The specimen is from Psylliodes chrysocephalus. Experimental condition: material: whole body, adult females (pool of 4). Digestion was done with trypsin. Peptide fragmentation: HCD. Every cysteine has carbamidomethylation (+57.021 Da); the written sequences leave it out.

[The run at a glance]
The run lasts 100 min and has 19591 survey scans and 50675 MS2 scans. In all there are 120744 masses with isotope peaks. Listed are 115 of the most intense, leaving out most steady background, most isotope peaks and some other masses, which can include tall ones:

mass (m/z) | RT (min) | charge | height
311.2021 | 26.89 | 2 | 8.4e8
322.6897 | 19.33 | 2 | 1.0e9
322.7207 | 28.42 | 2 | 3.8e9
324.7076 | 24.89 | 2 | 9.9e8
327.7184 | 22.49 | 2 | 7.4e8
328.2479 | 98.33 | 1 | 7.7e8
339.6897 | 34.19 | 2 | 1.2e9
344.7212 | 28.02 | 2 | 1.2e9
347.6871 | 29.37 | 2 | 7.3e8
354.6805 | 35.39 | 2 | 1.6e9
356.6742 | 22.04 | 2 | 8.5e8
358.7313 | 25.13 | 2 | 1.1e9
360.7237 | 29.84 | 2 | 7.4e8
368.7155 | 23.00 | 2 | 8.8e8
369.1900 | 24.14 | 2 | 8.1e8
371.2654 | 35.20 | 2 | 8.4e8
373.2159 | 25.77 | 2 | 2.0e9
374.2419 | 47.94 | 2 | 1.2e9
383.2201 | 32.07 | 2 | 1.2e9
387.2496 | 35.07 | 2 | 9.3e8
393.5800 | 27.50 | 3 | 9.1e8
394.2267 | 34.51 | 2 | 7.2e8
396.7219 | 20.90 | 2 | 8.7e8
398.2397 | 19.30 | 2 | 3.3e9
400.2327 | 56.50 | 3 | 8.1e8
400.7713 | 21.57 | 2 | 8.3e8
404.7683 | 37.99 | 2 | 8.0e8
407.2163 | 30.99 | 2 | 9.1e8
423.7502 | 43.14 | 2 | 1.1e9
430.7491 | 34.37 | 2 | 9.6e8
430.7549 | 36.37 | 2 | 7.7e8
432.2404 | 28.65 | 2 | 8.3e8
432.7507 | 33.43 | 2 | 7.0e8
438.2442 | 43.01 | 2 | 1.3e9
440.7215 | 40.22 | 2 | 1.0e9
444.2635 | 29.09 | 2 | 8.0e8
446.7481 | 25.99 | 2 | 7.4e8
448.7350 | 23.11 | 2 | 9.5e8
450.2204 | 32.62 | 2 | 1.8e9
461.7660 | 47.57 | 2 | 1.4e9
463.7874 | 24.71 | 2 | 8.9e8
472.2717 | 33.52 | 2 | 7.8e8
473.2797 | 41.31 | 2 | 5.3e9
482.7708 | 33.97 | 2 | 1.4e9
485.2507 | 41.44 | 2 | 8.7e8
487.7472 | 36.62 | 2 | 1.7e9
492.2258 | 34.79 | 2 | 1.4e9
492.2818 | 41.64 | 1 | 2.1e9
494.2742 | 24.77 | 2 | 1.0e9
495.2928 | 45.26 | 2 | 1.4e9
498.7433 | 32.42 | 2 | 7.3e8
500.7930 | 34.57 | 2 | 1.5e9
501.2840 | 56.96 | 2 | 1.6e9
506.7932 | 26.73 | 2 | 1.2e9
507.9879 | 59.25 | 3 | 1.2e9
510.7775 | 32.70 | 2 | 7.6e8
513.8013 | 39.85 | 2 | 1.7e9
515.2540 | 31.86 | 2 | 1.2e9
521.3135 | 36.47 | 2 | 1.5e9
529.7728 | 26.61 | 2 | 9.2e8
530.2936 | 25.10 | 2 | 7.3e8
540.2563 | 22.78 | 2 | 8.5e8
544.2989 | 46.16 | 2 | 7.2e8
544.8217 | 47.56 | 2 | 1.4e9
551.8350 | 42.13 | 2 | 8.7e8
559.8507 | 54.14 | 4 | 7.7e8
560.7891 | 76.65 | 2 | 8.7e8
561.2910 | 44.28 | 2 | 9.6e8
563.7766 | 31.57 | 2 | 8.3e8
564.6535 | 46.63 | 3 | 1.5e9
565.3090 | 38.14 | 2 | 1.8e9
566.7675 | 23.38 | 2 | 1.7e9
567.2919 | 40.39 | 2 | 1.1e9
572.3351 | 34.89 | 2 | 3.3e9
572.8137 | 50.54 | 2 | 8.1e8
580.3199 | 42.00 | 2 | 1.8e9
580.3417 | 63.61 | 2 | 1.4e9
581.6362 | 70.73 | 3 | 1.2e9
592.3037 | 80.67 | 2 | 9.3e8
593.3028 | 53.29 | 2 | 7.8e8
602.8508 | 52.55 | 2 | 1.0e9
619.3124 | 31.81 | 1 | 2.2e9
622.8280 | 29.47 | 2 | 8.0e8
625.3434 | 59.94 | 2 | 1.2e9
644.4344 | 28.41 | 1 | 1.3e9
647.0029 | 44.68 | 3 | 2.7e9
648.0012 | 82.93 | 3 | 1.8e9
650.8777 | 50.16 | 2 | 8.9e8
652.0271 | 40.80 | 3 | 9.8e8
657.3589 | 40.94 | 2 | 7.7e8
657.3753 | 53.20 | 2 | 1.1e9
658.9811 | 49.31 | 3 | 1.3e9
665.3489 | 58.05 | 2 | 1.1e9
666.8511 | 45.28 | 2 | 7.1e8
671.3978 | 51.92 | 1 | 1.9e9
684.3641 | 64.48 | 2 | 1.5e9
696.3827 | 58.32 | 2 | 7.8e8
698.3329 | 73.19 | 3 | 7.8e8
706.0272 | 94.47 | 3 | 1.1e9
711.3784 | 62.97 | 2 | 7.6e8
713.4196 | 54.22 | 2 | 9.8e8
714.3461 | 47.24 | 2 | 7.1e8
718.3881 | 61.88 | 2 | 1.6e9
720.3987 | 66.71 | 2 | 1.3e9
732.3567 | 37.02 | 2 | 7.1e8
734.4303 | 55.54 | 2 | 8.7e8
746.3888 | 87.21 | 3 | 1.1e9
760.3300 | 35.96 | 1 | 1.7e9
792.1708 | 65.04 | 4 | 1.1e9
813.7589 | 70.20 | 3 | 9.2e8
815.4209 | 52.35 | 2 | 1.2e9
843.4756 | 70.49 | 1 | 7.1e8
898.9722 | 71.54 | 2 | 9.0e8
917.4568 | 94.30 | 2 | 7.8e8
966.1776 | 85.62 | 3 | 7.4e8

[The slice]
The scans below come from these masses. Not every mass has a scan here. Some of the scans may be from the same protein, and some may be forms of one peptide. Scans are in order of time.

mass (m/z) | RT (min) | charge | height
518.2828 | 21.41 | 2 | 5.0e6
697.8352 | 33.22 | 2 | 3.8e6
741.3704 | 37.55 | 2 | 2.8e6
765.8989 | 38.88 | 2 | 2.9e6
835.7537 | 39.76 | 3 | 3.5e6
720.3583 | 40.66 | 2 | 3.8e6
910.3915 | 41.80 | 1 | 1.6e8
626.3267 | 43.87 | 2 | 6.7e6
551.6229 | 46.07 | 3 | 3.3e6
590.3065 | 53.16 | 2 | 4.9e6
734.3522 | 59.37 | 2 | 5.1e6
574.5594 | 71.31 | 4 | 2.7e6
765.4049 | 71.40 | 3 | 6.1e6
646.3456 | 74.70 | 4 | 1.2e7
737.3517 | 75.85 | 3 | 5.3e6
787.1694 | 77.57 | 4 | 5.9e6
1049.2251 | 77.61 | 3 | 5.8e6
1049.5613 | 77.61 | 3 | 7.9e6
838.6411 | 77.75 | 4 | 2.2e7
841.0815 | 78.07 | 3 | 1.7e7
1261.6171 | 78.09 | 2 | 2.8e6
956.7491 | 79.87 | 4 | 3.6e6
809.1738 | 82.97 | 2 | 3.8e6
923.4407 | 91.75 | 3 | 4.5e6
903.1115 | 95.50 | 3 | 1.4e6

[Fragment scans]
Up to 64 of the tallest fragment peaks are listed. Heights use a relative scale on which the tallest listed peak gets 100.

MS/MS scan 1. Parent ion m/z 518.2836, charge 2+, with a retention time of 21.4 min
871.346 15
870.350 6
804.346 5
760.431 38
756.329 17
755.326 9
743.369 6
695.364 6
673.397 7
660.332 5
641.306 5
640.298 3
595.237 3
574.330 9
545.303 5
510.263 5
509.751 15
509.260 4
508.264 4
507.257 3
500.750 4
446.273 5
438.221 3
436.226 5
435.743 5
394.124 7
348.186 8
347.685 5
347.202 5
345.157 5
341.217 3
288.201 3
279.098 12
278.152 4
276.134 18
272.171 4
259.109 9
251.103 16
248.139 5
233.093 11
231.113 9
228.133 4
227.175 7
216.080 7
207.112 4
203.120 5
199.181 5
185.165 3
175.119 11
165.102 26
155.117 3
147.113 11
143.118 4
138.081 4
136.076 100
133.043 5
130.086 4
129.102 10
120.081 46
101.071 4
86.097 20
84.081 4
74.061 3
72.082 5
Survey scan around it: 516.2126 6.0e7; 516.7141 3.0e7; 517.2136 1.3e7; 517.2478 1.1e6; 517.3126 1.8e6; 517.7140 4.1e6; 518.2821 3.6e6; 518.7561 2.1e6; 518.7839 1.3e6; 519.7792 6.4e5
Peak annotations:
175.119: y1+
347.202: y3+
446.273: y4+
574.330: y5+
673.397: y6+
760.431: y7+
276.134: b2+
435.743: y8-H2O++
259.109: b2-NH3+
345.157: b3-H2O+
248.139: a2+
72.082: imm V
74.061: imm T
101.071: imm Q
120.081: imm F
Interpretation: FQSVQVTAR (confident)
Protein: KASH domain-containing protein (PSYICH_LOCUS12718, A0A9P0D983)

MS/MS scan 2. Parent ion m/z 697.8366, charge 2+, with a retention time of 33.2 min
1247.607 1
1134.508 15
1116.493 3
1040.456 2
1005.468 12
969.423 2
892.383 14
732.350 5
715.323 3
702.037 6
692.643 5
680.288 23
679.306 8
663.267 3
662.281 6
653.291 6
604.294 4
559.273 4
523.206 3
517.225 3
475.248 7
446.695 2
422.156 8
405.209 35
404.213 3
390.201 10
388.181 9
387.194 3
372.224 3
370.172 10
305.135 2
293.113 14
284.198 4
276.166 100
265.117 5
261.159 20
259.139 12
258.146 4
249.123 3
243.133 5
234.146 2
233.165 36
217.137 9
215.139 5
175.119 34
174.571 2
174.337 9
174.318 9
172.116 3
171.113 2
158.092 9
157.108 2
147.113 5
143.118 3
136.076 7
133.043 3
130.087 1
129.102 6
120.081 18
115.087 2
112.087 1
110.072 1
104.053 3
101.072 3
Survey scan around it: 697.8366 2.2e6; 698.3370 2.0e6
Peak annotations:
147.113: y1+
404.213: y3+
475.248: y4+
604.294: y5+
732.350: y6+
892.383: y7+
446.695: y7++
1005.468: y8+
1134.508: y9+
261.159: b2+
390.201: b3+
129.102: y1-H2O+
130.087: y1-NH3+
258.146: y2-H2O+
715.323: y6-NH3+
1116.493: y9-H2O+
233.165: a2+
101.072: imm Q
120.081: imm F
133.043: imm C(cam)
Interpretation: FLELCQEAQEK (confident)
Protein: KASH domain-containing protein (PSYICH_LOCUS12718, A0A9P0D983)

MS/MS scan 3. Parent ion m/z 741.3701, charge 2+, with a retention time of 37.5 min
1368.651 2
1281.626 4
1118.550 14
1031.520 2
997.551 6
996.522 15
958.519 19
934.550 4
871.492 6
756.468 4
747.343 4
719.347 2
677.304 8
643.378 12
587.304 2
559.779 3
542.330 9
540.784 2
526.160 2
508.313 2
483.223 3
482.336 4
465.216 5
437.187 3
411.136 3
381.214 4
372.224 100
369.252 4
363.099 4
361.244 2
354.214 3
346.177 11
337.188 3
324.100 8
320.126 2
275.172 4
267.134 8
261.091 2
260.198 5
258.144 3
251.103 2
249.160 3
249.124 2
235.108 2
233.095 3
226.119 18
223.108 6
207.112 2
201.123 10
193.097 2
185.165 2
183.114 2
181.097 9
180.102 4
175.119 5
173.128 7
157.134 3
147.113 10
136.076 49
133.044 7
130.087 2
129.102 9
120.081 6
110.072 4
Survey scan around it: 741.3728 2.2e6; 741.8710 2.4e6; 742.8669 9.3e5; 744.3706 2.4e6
Peak annotations:
147.113: y1+
275.172: y2+
372.224: y3+
542.330: y5+
643.378: y6+
756.468: y7+
871.492: y8+
958.519: y9+
1118.550: y10+
559.779: y10++
1281.626: y11+
1368.651: y12+
201.123: b2+
129.102: y1-H2O+
130.087: y1-NH3+
258.144: y2-NH3+
354.214: y3-H2O+
183.114: b2-H2O+
346.177: b3-H2O+
173.128: a2+
223.108: internal SY-CO
226.119: internal PQ
251.103: internal SY
324.100: internal YC
363.099: internal CSD
411.136: internal SYC
526.160: internal YCSD
133.044: imm C(cam)
136.076: imm Y
Interpretation: LSYCSDITGIPQK (confident)
Protein: KASH domain-containing protein (PSYICH_LOCUS12718, A0A9P0D983)

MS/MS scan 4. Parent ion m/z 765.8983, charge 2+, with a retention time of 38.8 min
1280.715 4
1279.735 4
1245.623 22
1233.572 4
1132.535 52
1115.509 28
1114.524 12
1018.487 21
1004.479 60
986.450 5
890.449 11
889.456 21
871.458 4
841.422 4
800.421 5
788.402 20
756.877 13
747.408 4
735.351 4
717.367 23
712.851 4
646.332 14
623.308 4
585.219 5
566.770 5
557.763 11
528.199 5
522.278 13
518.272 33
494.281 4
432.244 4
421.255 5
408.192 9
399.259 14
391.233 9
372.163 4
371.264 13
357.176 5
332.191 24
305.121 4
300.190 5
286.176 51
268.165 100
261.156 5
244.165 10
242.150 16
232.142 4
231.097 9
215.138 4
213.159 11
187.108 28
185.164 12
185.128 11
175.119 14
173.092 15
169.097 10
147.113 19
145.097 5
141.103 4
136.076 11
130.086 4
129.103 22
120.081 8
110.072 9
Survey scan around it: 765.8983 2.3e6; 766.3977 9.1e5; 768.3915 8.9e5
Peak annotations:
147.113: y1+
332.191: y3+
518.272: y4+
646.332: y5+
717.367: y6+
788.402: y7+
889.456: y8+
1004.479: y9+
1132.535: y10+
566.770: y10++
1245.623: y11+
623.308: y11++
187.108: b2+
286.176: b3+
399.259: b4+
129.103: y1-H2O+
130.086: y1-NH3+
1114.524: y10-H2O+
1115.509: y10-NH3+
557.763: y10-H2O++
169.097: b2-H2O+
268.165: b3-H2O+
371.264: a4+
145.097: internal TA-CO
173.092: internal TA
185.164: internal VI-CO
213.159: internal VI
242.150: internal IQ
300.190: internal SVI
357.176: internal IQD
Interpretation: VSVIQDTAAQWGQK (confident)
Protein: KASH domain-containing protein (PSYICH_LOCUS12718, A0A9P0D983)

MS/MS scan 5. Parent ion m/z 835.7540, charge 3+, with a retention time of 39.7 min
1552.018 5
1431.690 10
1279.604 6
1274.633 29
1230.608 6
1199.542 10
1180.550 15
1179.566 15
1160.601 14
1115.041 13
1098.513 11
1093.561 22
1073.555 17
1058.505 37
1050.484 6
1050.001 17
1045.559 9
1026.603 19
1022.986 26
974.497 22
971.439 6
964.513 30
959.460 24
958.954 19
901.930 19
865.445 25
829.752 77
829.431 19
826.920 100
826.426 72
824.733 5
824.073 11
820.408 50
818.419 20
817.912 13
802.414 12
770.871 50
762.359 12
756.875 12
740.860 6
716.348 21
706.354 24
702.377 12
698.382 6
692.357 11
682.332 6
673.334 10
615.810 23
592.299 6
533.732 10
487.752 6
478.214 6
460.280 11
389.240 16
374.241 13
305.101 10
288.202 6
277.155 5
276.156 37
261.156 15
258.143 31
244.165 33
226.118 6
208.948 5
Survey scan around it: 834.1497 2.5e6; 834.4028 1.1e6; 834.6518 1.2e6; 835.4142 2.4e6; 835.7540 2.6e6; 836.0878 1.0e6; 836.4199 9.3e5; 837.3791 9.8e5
Peak annotations:
276.156: y2+
389.240: y3+
460.280: y4+
702.377: y6+
865.445: y7+
964.513: y8+
1093.561: y9+
1230.608: y10+
615.810: y10++
1431.690: y12+
716.348: y12++
698.382: b6+
974.497: b8+
487.752: b8++
1073.555: b9+
1160.601: b10+
1274.633: b11+
706.354: b12++
770.871: b13++
820.408: b14++
901.930: b15++
958.954: b16++
1022.986: b17++
1058.505: b18++
1115.041: b19++
1179.566: b20++
258.143: y2-H2O+
756.875: y13-H2O++
959.460: y16-H2O++
762.359: b13-NH3++
1050.001: b18-NH3++
829.431: parent-H2O+++
829.752: parent-NH3+++
Interpretation: RIEVAEEFVSNHEVYNQAIEK selected as M+1 (confident)
Protein: KASH domain-containing protein (PSYICH_LOCUS12718, A0A9P0D983)

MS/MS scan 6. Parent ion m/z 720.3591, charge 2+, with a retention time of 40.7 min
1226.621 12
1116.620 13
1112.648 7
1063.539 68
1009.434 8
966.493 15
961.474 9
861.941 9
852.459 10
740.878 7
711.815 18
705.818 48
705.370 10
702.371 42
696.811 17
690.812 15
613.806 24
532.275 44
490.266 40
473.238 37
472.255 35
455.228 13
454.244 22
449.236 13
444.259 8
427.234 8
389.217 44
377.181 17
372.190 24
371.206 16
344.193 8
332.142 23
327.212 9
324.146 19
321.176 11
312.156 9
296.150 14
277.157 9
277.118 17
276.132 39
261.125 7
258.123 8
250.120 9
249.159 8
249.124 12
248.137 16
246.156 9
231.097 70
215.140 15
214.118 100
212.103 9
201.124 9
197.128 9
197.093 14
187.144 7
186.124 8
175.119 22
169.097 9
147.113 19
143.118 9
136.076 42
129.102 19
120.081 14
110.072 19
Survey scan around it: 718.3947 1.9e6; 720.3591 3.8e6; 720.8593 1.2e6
Peak annotations:
147.113: y1+
705.370: y6+
966.493: y8+
1063.539: y9+
532.275: y9++
1226.621: y10+
613.806: y10++
214.118: b2+
377.181: b3+
129.102: y1-H2O+
344.193: y6-H2O++
197.093: b2-NH3+
186.124: a2+
120.081: imm F
136.076: imm Y
Interpretation: VNYPNFENTLTK (likely)
Protein: KASH domain-containing protein (PSYICH_LOCUS12718, A0A9P0D983), if the peptide is right

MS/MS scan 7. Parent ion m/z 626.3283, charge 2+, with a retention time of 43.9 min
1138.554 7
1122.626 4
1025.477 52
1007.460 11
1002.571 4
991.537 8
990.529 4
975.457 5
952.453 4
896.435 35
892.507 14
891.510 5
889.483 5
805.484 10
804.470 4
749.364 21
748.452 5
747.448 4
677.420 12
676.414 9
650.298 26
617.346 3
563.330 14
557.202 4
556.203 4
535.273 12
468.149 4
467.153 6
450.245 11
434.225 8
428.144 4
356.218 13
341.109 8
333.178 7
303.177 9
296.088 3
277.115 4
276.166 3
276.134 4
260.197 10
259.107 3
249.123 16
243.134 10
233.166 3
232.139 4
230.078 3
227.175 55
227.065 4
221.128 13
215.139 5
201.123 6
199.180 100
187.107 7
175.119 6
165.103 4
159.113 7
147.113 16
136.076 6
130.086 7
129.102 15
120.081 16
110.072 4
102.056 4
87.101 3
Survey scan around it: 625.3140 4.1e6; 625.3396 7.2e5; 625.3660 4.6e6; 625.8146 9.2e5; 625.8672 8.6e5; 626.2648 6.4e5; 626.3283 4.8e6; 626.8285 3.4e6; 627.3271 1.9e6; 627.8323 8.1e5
Peak annotations:
147.113: y1+
333.178: y3+
434.225: y4+
535.273: y5+
650.298: y6+
749.364: y7+
896.435: y8+
1025.477: y9+
1138.554: y10+
227.175: b2+
356.218: b3+
129.102: y1-H2O+
130.086: y1-NH3+
1007.460: y9-H2O+
199.180: a2+
215.139: internal LE-CO
243.134: internal LE
102.056: imm E
120.081: imm F
Interpretation: LLEFVDTTGEK (confident)
Protein: KASH domain-containing protein (PSYICH_LOCUS12718, A0A9P0D983)

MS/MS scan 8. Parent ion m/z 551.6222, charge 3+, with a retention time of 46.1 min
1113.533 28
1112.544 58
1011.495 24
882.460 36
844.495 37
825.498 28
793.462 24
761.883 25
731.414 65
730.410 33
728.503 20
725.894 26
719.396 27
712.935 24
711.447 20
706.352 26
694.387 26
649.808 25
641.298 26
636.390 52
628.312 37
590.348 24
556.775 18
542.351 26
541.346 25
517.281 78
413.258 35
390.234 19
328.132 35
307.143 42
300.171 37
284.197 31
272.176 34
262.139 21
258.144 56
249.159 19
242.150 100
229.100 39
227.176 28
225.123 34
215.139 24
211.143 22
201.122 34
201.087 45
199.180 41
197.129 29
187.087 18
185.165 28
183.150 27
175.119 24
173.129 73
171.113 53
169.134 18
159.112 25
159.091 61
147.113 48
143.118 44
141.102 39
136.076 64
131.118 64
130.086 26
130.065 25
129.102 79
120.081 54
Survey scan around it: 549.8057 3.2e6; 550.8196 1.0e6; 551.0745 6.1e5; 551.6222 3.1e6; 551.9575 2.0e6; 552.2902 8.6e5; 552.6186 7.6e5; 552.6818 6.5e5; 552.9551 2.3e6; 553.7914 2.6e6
Peak annotations:
147.113: y1+
262.139: y2+
390.234: y3+
590.348: y5+
719.396: y6+
882.460: y7+
1011.495: y8+
1112.544: y9+
556.775: y9++
649.808: y10++
706.352: y11++
242.150: b2+
129.102: y1-H2O+
130.086: y1-NH3+
641.298: y10-NH3++
761.883: y12-NH3++
225.123: b2-NH3+
136.076: imm Y
159.091: imm W
Interpretation: LQLWTEYESLKDK (confident)
Protein: KASH domain-containing protein (PSYICH_LOCUS12718, A0A9P0D983)

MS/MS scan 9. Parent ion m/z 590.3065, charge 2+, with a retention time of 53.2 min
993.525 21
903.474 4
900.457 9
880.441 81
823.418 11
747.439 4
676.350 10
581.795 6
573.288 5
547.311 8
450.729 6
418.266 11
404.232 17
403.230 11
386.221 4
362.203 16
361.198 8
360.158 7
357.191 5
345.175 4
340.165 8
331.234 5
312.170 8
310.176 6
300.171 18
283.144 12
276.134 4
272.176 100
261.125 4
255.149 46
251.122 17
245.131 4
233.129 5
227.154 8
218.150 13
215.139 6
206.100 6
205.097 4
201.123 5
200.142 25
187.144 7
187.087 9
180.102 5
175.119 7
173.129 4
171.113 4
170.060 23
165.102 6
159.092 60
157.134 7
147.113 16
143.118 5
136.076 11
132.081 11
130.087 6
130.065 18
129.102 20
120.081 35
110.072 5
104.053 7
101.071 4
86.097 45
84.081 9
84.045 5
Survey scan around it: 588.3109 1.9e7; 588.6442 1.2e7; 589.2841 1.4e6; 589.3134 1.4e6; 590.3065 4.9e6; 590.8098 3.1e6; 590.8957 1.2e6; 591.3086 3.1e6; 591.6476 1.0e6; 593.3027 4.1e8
Peak annotations:
147.113: y1+
218.150: y2+
331.234: y3+
418.266: y4+
547.311: y5+
676.350: y6+
823.418: y7+
880.441: y8+
993.525: y9+
300.171: b2+
357.191: b3+
129.102: y1-H2O+
130.087: y1-NH3+
201.123: y2-NH3+
272.176: a2+
581.795: parent-NH3++
143.118: internal LG-CO
171.113: internal LG
205.097: internal GF
84.045: imm E-H2O
84.081: imm K-NH3
86.097: imm L/I
120.081: imm F
159.092: imm W
Interpretation: WLGFEESLAK (confident)
Protein: KASH domain-containing protein (PSYICH_LOCUS12718, A0A9P0D983)

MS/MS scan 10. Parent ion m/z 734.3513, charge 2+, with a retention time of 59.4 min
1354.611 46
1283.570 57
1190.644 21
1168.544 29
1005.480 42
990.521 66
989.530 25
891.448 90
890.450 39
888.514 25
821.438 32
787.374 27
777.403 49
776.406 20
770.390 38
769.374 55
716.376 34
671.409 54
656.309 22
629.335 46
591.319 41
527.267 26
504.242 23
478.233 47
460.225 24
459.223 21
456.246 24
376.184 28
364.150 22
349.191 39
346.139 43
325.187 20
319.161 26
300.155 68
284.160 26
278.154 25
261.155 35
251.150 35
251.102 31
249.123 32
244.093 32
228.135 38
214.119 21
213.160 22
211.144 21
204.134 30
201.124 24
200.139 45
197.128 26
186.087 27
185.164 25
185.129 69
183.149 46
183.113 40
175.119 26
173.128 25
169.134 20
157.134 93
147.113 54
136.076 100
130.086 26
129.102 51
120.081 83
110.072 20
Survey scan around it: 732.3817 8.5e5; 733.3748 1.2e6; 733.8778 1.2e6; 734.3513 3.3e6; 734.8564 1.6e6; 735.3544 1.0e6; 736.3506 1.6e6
Peak annotations:
147.113: y1+
278.154: y2+
349.191: y3+
478.233: y4+
591.319: y5+
777.403: y6+
891.448: y7+
1005.480: y8+
1168.544: y9+
1283.570: y10+
1354.611: y11+
185.129: b2+
300.155: b3+
129.102: y1-H2O+
130.086: y1-NH3+
460.225: y4-H2O+
157.134: a2+
136.076: imm Y
Interpretation: IADYNNWLEAMK (confident)
Protein: KASH domain-containing protein (PSYICH_LOCUS12718, A0A9P0D983)

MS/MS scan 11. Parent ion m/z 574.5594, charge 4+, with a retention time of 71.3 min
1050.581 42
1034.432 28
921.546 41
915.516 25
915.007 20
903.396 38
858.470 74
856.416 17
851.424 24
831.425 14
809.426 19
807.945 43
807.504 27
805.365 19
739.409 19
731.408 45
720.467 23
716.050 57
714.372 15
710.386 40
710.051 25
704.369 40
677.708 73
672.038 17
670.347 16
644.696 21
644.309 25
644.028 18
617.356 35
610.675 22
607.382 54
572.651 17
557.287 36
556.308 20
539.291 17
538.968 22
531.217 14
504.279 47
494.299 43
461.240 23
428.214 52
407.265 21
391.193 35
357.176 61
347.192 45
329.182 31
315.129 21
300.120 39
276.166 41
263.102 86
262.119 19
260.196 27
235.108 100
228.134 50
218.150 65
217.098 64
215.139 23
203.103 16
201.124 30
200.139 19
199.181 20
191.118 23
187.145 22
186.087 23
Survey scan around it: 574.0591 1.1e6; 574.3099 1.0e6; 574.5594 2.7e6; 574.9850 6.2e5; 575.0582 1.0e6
Peak annotations:
260.196: y2+
407.265: y3+
494.299: y4+
607.382: y5+
720.467: y6+
807.504: y7+
921.546: y8+
1050.581: y9+
739.409: y13++
807.945: y14++
538.968: y14+++
858.470: y15++
572.651: y15+++
915.007: y16++
644.028: y17+++
677.708: y18+++
716.050: y19+++
263.102: b2+
235.108: a2+
357.176: internal IEN
915.516: y16++ isotope
Interpretation: FDTTITHADKIENSLLSFLK selected as M+2 (confident)
Protein: KASH domain-containing protein (PSYICH_LOCUS12718, A0A9P0D983)

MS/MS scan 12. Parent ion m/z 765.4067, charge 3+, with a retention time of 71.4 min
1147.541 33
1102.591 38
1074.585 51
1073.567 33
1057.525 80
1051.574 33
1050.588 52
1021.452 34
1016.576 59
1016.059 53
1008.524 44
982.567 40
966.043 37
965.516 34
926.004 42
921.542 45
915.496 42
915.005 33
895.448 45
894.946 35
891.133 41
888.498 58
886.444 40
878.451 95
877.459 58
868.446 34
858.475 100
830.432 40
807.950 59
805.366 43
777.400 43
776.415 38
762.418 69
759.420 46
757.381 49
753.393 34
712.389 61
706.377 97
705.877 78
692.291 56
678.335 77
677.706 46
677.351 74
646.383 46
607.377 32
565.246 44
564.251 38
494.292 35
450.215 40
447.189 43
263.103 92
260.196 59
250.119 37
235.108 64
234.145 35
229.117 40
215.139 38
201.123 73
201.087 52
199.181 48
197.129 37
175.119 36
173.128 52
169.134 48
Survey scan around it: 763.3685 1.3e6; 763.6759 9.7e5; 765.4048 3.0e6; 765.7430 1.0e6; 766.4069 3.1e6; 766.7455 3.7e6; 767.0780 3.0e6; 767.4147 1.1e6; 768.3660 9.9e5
Peak annotations:
260.196: y2+
494.292: y4+
607.377: y5+
921.542: y8+
1050.588: y9+
646.383: y11++
807.950: y14++
858.475: y15++
915.005: y16++
1016.059: y18++
677.706: y18+++
1073.567: y19++
263.103: b2+
447.189: b4-H2O+
678.335: b12-NH3++
1008.524: b18-H2O++
235.108: a2+
Interpretation: FDTTITHADKIENSLLSFLK selected as M+1 (confident)
Protein: KASH domain-containing protein (PSYICH_LOCUS12718, A0A9P0D983)

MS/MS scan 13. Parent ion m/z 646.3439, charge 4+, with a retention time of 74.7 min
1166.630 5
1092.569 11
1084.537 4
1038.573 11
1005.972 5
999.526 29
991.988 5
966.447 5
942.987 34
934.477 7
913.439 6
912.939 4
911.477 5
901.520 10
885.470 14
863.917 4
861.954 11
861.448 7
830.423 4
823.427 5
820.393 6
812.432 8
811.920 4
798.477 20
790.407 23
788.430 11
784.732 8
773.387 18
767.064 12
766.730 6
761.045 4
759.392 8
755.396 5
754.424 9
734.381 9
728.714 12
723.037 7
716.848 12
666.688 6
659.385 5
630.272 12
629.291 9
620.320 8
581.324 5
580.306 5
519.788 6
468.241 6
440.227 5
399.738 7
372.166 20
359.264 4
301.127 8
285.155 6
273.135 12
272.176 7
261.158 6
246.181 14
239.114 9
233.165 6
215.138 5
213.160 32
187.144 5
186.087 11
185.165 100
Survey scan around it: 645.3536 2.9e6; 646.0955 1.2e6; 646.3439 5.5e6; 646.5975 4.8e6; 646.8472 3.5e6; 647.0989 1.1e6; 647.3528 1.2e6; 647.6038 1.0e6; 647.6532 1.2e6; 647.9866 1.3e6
Peak annotations:
246.181: y2+
359.264: y3+
659.385: y5+
788.430: y6+
901.520: y7+
1038.573: y8+
519.788: y8++
1166.630: y9+
754.424: y12++
885.470: y14++
942.987: y15++
999.526: y16++
666.688: y16+++
1092.569: y17++
728.714: y17+++
766.730: y18+++
790.407: y19+++
823.427: y20+++
213.160: b2+
812.432: b7+
934.477: y15-NH3++
185.165: a2+
186.087: internal AN
273.135: internal NW-CO
285.155: internal VAN
301.127: internal NW
372.166: internal ANW
767.064: y18+++ isotope
Interpretation: LVANWLDFDKNVQHLENWIVK selected as M+1 (confident)
Protein: KASH domain-containing protein (PSYICH_LOCUS12718, A0A9P0D983)

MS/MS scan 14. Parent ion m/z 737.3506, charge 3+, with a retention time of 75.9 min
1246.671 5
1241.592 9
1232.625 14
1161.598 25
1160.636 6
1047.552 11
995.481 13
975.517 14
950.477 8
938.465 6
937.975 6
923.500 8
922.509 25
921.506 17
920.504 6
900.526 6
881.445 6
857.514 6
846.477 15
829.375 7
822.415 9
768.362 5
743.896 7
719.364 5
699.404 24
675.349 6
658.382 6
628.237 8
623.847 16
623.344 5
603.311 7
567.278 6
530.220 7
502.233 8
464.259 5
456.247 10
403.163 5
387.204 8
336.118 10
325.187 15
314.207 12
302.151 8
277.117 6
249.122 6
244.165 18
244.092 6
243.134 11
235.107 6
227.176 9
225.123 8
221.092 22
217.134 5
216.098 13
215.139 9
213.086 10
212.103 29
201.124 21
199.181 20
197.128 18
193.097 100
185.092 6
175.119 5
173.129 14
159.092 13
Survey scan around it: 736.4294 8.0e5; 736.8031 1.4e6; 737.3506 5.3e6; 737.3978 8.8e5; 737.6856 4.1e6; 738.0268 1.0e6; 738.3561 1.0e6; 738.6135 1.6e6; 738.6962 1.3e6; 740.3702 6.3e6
Peak annotations:
675.349: y5+
822.415: y6+
950.477: y7+
1241.592: y9+
225.123: b2+
628.237: b5+
197.128: a2+
Interpretation: [-17.0265]-QLENCLEVYQQFYDLHK (probable)
Protein: KASH domain-containing protein (PSYICH_LOCUS12718, A0A9P0D983)

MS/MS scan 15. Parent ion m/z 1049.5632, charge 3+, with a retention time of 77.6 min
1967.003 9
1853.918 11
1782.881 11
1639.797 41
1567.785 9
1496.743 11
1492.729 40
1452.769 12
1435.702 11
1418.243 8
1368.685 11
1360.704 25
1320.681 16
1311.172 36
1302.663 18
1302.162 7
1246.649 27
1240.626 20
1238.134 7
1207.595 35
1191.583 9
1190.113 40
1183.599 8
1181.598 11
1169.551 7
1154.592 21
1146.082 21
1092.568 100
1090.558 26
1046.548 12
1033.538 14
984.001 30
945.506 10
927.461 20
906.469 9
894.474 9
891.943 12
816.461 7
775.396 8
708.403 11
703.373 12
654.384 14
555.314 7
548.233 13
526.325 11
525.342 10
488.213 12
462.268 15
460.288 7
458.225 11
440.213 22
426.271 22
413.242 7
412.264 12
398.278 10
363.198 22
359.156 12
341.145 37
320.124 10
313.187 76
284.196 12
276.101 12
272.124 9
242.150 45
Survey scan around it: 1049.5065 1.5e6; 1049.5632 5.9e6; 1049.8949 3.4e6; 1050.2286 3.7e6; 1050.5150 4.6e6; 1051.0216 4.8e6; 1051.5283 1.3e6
Peak annotations:
460.288: y4+
703.373: y6+
816.461: y7+
945.506: y8+
1046.548: y9+
1183.599: y10+
1240.626: y11+
1368.685: y12+
1496.743: y13+
1567.785: y14+
1782.881: y16+
891.943: y16++
1853.918: y17+
927.461: y17++
1967.003: y18+
984.001: y18++
1033.538: y19++
1090.558: y20++
1154.592: y21++
1190.113: y22++
1246.649: y23++
1311.172: y24++
1360.704: y25++
1452.769: y27++
242.150: b2+
313.187: b3+
426.271: b4+
525.342: b5+
654.384: b6+
775.396: y14-H2O++
1146.082: y21-NH3++
1181.598: y22-NH3++
1238.134: y23-NH3++
1302.162: y24-H2O++
1302.663: y24-NH3++
1092.568: b21-NH3++
398.278: a4+
284.196: internal ALV
413.242: internal ALVE
458.225: internal TEIN
Interpretation: LQALVELAQNVLANTAQQGHTEINETLAR selected as M+1 (confident)
Protein: KASH domain-containing protein (PSYICH_LOCUS12718, A0A9P0D983)

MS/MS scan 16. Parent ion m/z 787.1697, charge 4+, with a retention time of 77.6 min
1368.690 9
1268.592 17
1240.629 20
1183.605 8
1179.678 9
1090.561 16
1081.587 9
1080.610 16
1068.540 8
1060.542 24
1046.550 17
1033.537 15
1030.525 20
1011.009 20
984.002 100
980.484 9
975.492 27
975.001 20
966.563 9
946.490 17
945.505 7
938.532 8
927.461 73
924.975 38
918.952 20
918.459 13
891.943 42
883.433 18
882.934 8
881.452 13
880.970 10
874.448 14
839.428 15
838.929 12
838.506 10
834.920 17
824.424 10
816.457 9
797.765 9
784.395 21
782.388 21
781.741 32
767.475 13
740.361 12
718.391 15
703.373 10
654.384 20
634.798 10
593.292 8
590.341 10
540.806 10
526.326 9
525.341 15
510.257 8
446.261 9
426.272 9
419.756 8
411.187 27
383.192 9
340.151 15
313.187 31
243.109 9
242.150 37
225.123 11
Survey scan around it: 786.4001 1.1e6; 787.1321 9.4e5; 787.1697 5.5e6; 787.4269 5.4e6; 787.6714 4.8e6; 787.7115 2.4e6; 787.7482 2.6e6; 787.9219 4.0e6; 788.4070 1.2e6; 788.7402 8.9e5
Peak annotations:
703.373: y6+
816.457: y7+
945.505: y8+
1046.550: y9+
1183.605: y10+
1240.629: y11+
1368.690: y12+
784.395: y14++
834.920: y15++
891.943: y16++
927.461: y17++
984.002: y18++
1033.537: y19++
1090.561: y20++
874.448: y24+++
242.150: b2+
313.187: b3+
426.272: b4+
525.341: b5+
654.384: b6+
767.475: b7+
838.506: b8+
966.563: b9+
1080.610: b10+
1179.678: b11+
740.361: y13-NH3++
882.934: y16-H2O++
883.433: y16-NH3++
918.459: y17-H2O++
918.952: y17-NH3++
975.001: y18-H2O++
975.492: y18-NH3++
225.123: b2-NH3+
243.109: internal QN
Interpretation: LQALVELAQNVLANTAQQGHTEINETLAR (confident)
Protein: KASH domain-containing protein (PSYICH_LOCUS12718, A0A9P0D983)

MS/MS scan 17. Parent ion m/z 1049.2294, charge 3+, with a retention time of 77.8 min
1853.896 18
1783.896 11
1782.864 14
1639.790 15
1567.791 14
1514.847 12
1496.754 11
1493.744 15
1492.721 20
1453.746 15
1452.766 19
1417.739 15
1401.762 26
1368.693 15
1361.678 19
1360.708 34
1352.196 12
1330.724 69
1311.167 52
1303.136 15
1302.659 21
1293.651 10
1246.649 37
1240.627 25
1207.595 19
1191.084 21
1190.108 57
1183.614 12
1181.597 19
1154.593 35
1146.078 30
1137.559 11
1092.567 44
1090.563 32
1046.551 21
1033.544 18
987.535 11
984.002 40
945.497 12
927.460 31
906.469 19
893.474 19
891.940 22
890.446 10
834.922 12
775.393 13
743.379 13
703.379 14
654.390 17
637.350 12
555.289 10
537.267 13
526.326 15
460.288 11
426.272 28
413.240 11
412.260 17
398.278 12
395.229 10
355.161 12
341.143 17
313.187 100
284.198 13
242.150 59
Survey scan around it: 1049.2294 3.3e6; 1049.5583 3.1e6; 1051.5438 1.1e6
The same neutral mass as scan 16, in a different charge state and at about the same time. Recurring here: scan 16's y11+, y12+, y15++, y16++, y17++, y18++, y19++ and y20++.
Peak annotations:
460.288: y4+
703.379: y6+
945.497: y8+
1046.551: y9+
1183.614: y10+
1240.627: y11+
1368.693: y12+
1496.754: y13+
1567.791: y14+
834.922: y15++
1782.864: y16+
891.940: y16++
1853.896: y17+
927.460: y17++
984.002: y18++
1033.544: y19++
1090.563: y20++
1154.593: y21++
1190.108: y22++
1246.649: y23++
1311.167: y24++
1360.708: y25++
1452.766: y27++
242.150: b2+
313.187: b3+
426.272: b4+
654.390: b6+
775.393: y14-H2O++
1146.078: y21-NH3++
1181.597: y22-NH3++
1302.659: y24-NH3++
1352.196: y25-NH3++
637.350: b6-NH3+
1092.567: b21-NH3++
398.278: a4+
284.198: internal ALV
412.260: internal QALV
413.240: internal ALVE
Interpretation: LQALVELAQNVLANTAQQGHTEINETLAR (confident)
Protein: KASH domain-containing protein (PSYICH_LOCUS12718, A0A9P0D983)

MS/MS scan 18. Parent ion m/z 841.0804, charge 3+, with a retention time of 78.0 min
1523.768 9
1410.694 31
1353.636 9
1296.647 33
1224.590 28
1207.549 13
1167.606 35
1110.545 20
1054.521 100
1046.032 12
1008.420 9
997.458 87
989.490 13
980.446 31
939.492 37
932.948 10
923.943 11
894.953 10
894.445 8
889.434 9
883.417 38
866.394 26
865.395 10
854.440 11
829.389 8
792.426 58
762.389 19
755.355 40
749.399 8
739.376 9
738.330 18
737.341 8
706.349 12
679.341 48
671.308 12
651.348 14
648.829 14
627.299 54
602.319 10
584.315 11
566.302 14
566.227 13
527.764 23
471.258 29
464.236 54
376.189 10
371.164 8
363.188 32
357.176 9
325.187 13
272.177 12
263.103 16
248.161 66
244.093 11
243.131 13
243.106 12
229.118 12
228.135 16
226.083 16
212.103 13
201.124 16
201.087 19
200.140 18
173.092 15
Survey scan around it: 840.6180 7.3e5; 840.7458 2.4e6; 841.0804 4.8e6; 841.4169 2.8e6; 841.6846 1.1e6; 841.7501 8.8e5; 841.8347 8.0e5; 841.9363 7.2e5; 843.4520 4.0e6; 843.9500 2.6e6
Peak annotations:
248.161: y2+
363.188: y3+
464.236: y4+
627.299: y5+
755.355: y6+
883.417: y7+
997.458: y8+
1110.545: y9+
1224.590: y10+
1353.636: y11+
201.087: b2+
679.341: b6+
792.426: b7+
939.492: b8+
1054.521: b9+
527.764: b9++
1167.606: b10+
1296.647: b11+
648.829: b11++
1410.694: b12+
1523.768: b13+
762.389: b13++
737.341: y6-H2O+
738.330: y6-NH3+
866.394: y7-NH3+
1207.549: y10-NH3+
173.092: a2+
651.348: a6+
200.140: internal NL-CO
201.124: internal LD-CO
226.083: internal EN-H2O
228.135: internal NL
229.118: internal LD
244.093: internal EN
263.103: internal FD
357.176: internal LEN
376.189: internal LFD
Interpretation: AELDHLLFDLENLNQQYTDTK selected as M+1 (confident)
Protein: KASH domain-containing protein (PSYICH_LOCUS12718, A0A9P0D983)

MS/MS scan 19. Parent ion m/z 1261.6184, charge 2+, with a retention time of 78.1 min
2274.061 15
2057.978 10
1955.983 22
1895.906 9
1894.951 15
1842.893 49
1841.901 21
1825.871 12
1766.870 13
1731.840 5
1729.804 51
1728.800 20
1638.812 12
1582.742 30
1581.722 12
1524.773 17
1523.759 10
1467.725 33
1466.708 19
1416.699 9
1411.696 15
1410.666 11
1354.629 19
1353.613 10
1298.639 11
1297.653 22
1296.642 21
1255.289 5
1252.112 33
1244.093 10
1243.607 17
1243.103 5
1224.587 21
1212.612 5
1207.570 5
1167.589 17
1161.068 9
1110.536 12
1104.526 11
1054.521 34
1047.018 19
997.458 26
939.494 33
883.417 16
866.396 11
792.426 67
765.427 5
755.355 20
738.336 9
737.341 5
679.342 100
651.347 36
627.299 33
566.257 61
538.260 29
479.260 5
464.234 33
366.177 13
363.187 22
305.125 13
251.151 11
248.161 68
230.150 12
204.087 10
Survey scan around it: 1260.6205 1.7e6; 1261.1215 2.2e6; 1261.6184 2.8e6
Peak annotations:
248.161: y2+
363.187: y3+
464.234: y4+
627.299: y5+
755.355: y6+
883.417: y7+
997.458: y8+
1110.536: y9+
1224.587: y10+
1353.613: y11+
1466.708: y12+
1581.722: y13+
1728.800: y14+
1841.901: y15+
566.257: b5+
679.342: b6+
792.426: b7+
939.494: b8+
1054.521: b9+
1167.589: b10+
1296.642: b11+
1410.666: b12+
1523.759: b13+
230.150: y2-H2O+
737.341: y6-H2O+
738.336: y6-NH3+
866.396: y7-NH3+
1207.570: y10-NH3+
538.260: a5+
651.347: a6+
1252.112: parent-NH3++
251.151: internal HL
366.177: internal LDH
479.260: internal LDHL
1297.653: b11+ isotope
1524.773: b13+ isotope
1729.804: y14+ isotope
1842.893: y15+ isotope
Interpretation: AELDHLLFDLENLNQQYTDTK selected as M+2 (likely); alternatively AELDHLLFDLEN[+0.9840]LNQQYTDTK selected as M+1 (unlikely)
Deamidation and a 13C precursor both add about 1 Da.
Protein: KASH domain-containing protein (PSYICH_LOCUS12718, A0A9P0D983)

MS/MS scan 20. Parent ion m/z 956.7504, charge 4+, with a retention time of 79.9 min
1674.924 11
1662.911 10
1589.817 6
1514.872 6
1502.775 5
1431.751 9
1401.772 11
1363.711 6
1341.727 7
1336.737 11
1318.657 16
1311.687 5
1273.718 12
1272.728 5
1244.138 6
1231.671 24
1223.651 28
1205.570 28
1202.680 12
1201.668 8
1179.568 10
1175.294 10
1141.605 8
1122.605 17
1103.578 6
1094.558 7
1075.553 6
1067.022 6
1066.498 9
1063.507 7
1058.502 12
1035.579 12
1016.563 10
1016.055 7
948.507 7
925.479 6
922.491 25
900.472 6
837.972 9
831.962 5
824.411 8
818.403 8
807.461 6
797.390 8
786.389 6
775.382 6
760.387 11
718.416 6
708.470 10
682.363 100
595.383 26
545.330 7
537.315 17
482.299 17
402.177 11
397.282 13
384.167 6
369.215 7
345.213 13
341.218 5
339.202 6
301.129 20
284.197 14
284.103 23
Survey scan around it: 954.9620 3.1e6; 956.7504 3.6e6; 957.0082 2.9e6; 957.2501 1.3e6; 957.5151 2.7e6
Peak annotations:
345.213: y3+
545.330: y5+
807.461: y7+
922.491: y8+
1035.579: y9+
1122.605: y10+
1223.651: y11+
1336.737: y12+
1674.924: y15+
837.972: y15++
1311.687: y23++
1103.578: y30+++
301.129: b2+
402.177: b3+
284.103: b2-NH3+
384.167: b3-H2O+
797.390: b14-H2O++
339.202: internal PQL
Interpretation: WNTLSSTLGQLHSWTVHEAPQLLTSIDVYSITPK selected as M+1 (probable)
Protein: KASH domain-containing protein (PSYICH_LOCUS12718, A0A9P0D983)

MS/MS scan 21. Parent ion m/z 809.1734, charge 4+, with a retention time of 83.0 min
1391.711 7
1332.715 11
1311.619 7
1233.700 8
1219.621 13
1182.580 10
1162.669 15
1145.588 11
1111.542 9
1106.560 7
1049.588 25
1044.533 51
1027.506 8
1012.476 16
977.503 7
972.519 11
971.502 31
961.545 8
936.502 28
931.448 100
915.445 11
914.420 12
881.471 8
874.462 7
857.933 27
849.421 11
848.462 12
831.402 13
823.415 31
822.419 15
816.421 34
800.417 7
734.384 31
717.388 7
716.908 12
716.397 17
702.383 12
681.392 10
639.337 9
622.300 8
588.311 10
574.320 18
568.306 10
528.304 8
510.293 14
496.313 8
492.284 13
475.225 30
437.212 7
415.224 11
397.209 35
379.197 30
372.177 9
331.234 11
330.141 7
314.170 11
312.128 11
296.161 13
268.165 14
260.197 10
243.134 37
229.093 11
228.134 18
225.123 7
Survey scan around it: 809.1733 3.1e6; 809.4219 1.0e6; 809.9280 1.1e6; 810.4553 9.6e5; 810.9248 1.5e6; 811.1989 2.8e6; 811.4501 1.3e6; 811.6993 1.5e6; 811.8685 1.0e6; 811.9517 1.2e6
Peak annotations:
260.197: y2+
331.234: y3+
574.320: y5+
702.383: y6+
816.421: y7+
931.448: y8+
1044.533: y9+
1145.588: y10+
800.417: y14++
243.134: b2+
314.170: b3+
415.224: b4+
528.304: b5+
1391.711: b12+
914.420: y8-NH3+
1027.506: y9-NH3+
225.123: b2-H2O+
296.161: b3-H2O+
397.209: b4-H2O+
510.293: b5-H2O+
639.337: b6-H2O+
881.471: b8-H2O+
228.134: internal IN
229.093: internal NN
312.128: internal NNT-H2O
330.141: internal NNT
372.177: internal LEE
Interpretation: ELATLEELLQNHLELINNTLDNQNEALK selected as M+1 (likely); alternatively ELATLEELLQN[+0.9840]HLELINNTLDNQNEALK (unlikely)
Deamidation and a 13C precursor both add about 1 Da.
Protein: KASH domain-containing protein (PSYICH_LOCUS12718, A0A9P0D983)

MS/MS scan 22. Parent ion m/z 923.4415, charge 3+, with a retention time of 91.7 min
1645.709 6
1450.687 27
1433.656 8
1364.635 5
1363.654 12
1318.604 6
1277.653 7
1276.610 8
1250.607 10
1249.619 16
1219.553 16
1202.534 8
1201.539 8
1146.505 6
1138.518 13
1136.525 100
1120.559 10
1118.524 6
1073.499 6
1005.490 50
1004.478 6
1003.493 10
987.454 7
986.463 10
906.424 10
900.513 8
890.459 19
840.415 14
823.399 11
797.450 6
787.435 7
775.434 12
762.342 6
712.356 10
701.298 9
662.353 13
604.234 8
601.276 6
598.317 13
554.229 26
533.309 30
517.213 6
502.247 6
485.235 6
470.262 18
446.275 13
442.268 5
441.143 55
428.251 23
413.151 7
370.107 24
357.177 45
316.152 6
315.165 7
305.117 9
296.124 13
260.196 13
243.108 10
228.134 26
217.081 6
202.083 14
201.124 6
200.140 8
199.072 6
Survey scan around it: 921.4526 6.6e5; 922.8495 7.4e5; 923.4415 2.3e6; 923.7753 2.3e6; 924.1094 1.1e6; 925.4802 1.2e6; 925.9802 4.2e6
Peak annotations:
260.196: y2+
446.275: y3+
533.309: y4+
662.353: y5+
775.434: y6+
890.459: y7+
1005.490: y8+
1136.525: y9+
1249.619: y10+
1363.654: y11+
1450.687: y12+
228.134: b2+
357.177: b3+
470.262: b4+
598.317: b5+
712.356: b6+
840.415: b7+
1003.493: b8+
1219.553: b10+
1318.604: b11+
1118.524: y9-H2O+
1433.656: y12-NH3+
823.399: b7-NH3+
986.463: b8-NH3+
1073.499: b9-NH3+
1201.539: b10-H2O+
1202.534: b10-NH3+
200.140: a2+
442.268: a4+
199.072: internal SE-H2O
202.083: internal SN
217.081: internal SE
243.108: internal QN
315.165: internal SNI
316.152: internal SEV
485.235: internal NEIQ
Interpretation: LNEIQNQYSEVSNIMDDLESWLK (confident)
Protein: KASH domain-containing protein (PSYICH_LOCUS12718, A0A9P0D983)

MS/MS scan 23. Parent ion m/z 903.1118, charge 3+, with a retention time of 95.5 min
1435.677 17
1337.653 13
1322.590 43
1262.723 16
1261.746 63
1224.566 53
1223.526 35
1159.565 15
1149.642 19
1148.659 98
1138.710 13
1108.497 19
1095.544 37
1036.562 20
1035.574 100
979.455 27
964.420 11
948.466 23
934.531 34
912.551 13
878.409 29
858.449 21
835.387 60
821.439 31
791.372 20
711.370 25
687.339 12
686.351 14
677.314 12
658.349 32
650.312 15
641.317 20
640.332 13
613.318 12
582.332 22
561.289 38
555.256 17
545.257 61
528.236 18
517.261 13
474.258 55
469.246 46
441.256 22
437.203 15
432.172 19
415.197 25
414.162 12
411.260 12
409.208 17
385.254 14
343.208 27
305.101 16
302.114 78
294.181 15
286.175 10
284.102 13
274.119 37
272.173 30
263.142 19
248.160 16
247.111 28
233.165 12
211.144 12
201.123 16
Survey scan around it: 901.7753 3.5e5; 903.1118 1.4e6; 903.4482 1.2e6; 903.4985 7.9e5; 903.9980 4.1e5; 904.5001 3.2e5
Peak annotations:
248.160: y2+
474.258: y4+
561.289: y5+
791.372: y7+
878.409: y8+
979.455: y9+
1108.497: y10+
1223.526: y11+
1322.590: y12+
1435.677: y13+
302.114: b2+
415.197: b3+
686.351: b6+
1159.565: b11+
284.102: b2-H2O+
555.256: b5-H2O+
274.119: a2+
286.175: internal ALT
Interpretation: DWLSALTTEAALIVDETSTESPETK (confident)
Protein: KASH domain-containing protein (PSYICH_LOCUS12718, A0A9P0D983)

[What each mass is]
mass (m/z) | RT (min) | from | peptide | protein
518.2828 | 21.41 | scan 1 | FQSVQVTAR | KASH domain-containing protein (A0A9P0D983)
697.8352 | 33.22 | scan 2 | FLELCQEAQEK | KASH domain-containing protein (A0A9P0D983)
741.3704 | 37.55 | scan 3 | LSYCSDITGIPQK | KASH domain-containing protein (A0A9P0D983)
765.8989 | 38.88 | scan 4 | VSVIQDTAAQWGQK | KASH domain-containing protein (A0A9P0D983)
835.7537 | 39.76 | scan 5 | RIEVAEEFVSNHEVYNQAIEK selected as M+1 | KASH domain-containing protein (A0A9P0D983)
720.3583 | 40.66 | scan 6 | VNYPNFENTLTK (uncertain) | KASH domain-containing protein (A0A9P0D983), if the peptide is right
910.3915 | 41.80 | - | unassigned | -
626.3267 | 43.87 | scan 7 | LLEFVDTTGEK | KASH domain-containing protein (A0A9P0D983)
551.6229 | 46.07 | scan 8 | LQLWTEYESLKDK | KASH domain-containing protein (A0A9P0D983)
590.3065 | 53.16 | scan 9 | WLGFEESLAK | KASH domain-containing protein (A0A9P0D983)
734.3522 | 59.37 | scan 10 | IADYNNWLEAMK | KASH domain-containing protein (A0A9P0D983)
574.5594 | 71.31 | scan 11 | FDTTITHADKIENSLLSFLK selected as M+2 | KASH domain-containing protein (A0A9P0D983)
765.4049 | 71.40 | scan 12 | FDTTITHADKIENSLLSFLK selected as M+1 | KASH domain-containing protein (A0A9P0D983)
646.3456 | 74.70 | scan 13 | LVANWLDFDKNVQHLENWIVK selected as M+1 | KASH domain-containing protein (A0A9P0D983)
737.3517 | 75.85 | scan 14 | [-17.0265]-QLENCLEVYQQFYDLHK | KASH domain-containing protein (A0A9P0D983)
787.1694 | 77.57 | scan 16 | LQALVELAQNVLANTAQQGHTEINETLAR | KASH domain-containing protein (A0A9P0D983)
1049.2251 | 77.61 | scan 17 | LQALVELAQNVLANTAQQGHTEINETLAR | KASH domain-containing protein (A0A9P0D983)
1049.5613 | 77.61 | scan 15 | LQALVELAQNVLANTAQQGHTEINETLAR selected as M+1 | KASH domain-containing protein (A0A9P0D983)
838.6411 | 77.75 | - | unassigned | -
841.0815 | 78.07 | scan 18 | AELDHLLFDLENLNQQYTDTK selected as M+1 | KASH domain-containing protein (A0A9P0D983)
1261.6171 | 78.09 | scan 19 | AELDHLLFDLENLNQQYTDTK selected as M+2 (uncertain) | KASH domain-containing protein (A0A9P0D983)
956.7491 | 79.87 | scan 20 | WNTLSSTLGQLHSWTVHEAPQLLTSIDVYSITPK selected as M+1 | KASH domain-containing protein (A0A9P0D983)
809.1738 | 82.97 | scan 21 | ELATLEELLQNHLELINNTLDNQNEALK selected as M+1 (uncertain) | KASH domain-containing protein (A0A9P0D983)
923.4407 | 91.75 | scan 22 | LNEIQNQYSEVSNIMDDLESWLK | KASH domain-containing protein (A0A9P0D983)
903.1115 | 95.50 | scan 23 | DWLSALTTEAALIVDETSTESPETK | KASH domain-containing protein (A0A9P0D983)

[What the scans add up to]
- Scans 1, 2, 3, 4, 5, 7, 8, 9, 10, 11, 12, 13, 14, 15, 16, 17, 18, 19, 20, 21, 22 and 23: 18 peptides of KASH domain-containing protein (PSYICH_LOCUS12718, A0A9P0D983). These scans cover residues 289-322, 477-490, 494-514, 616-627, 1228-1247, 1327-1347, 1661-1681, 1684-1708, 1762-1795, 2114-2124, 2174-2201, 2517-2533, 2743-2751, 2875-2884, 3085-3097, 3212-3224 and 3247-3275 of its 17371 residues. Scan 6 may belong here too.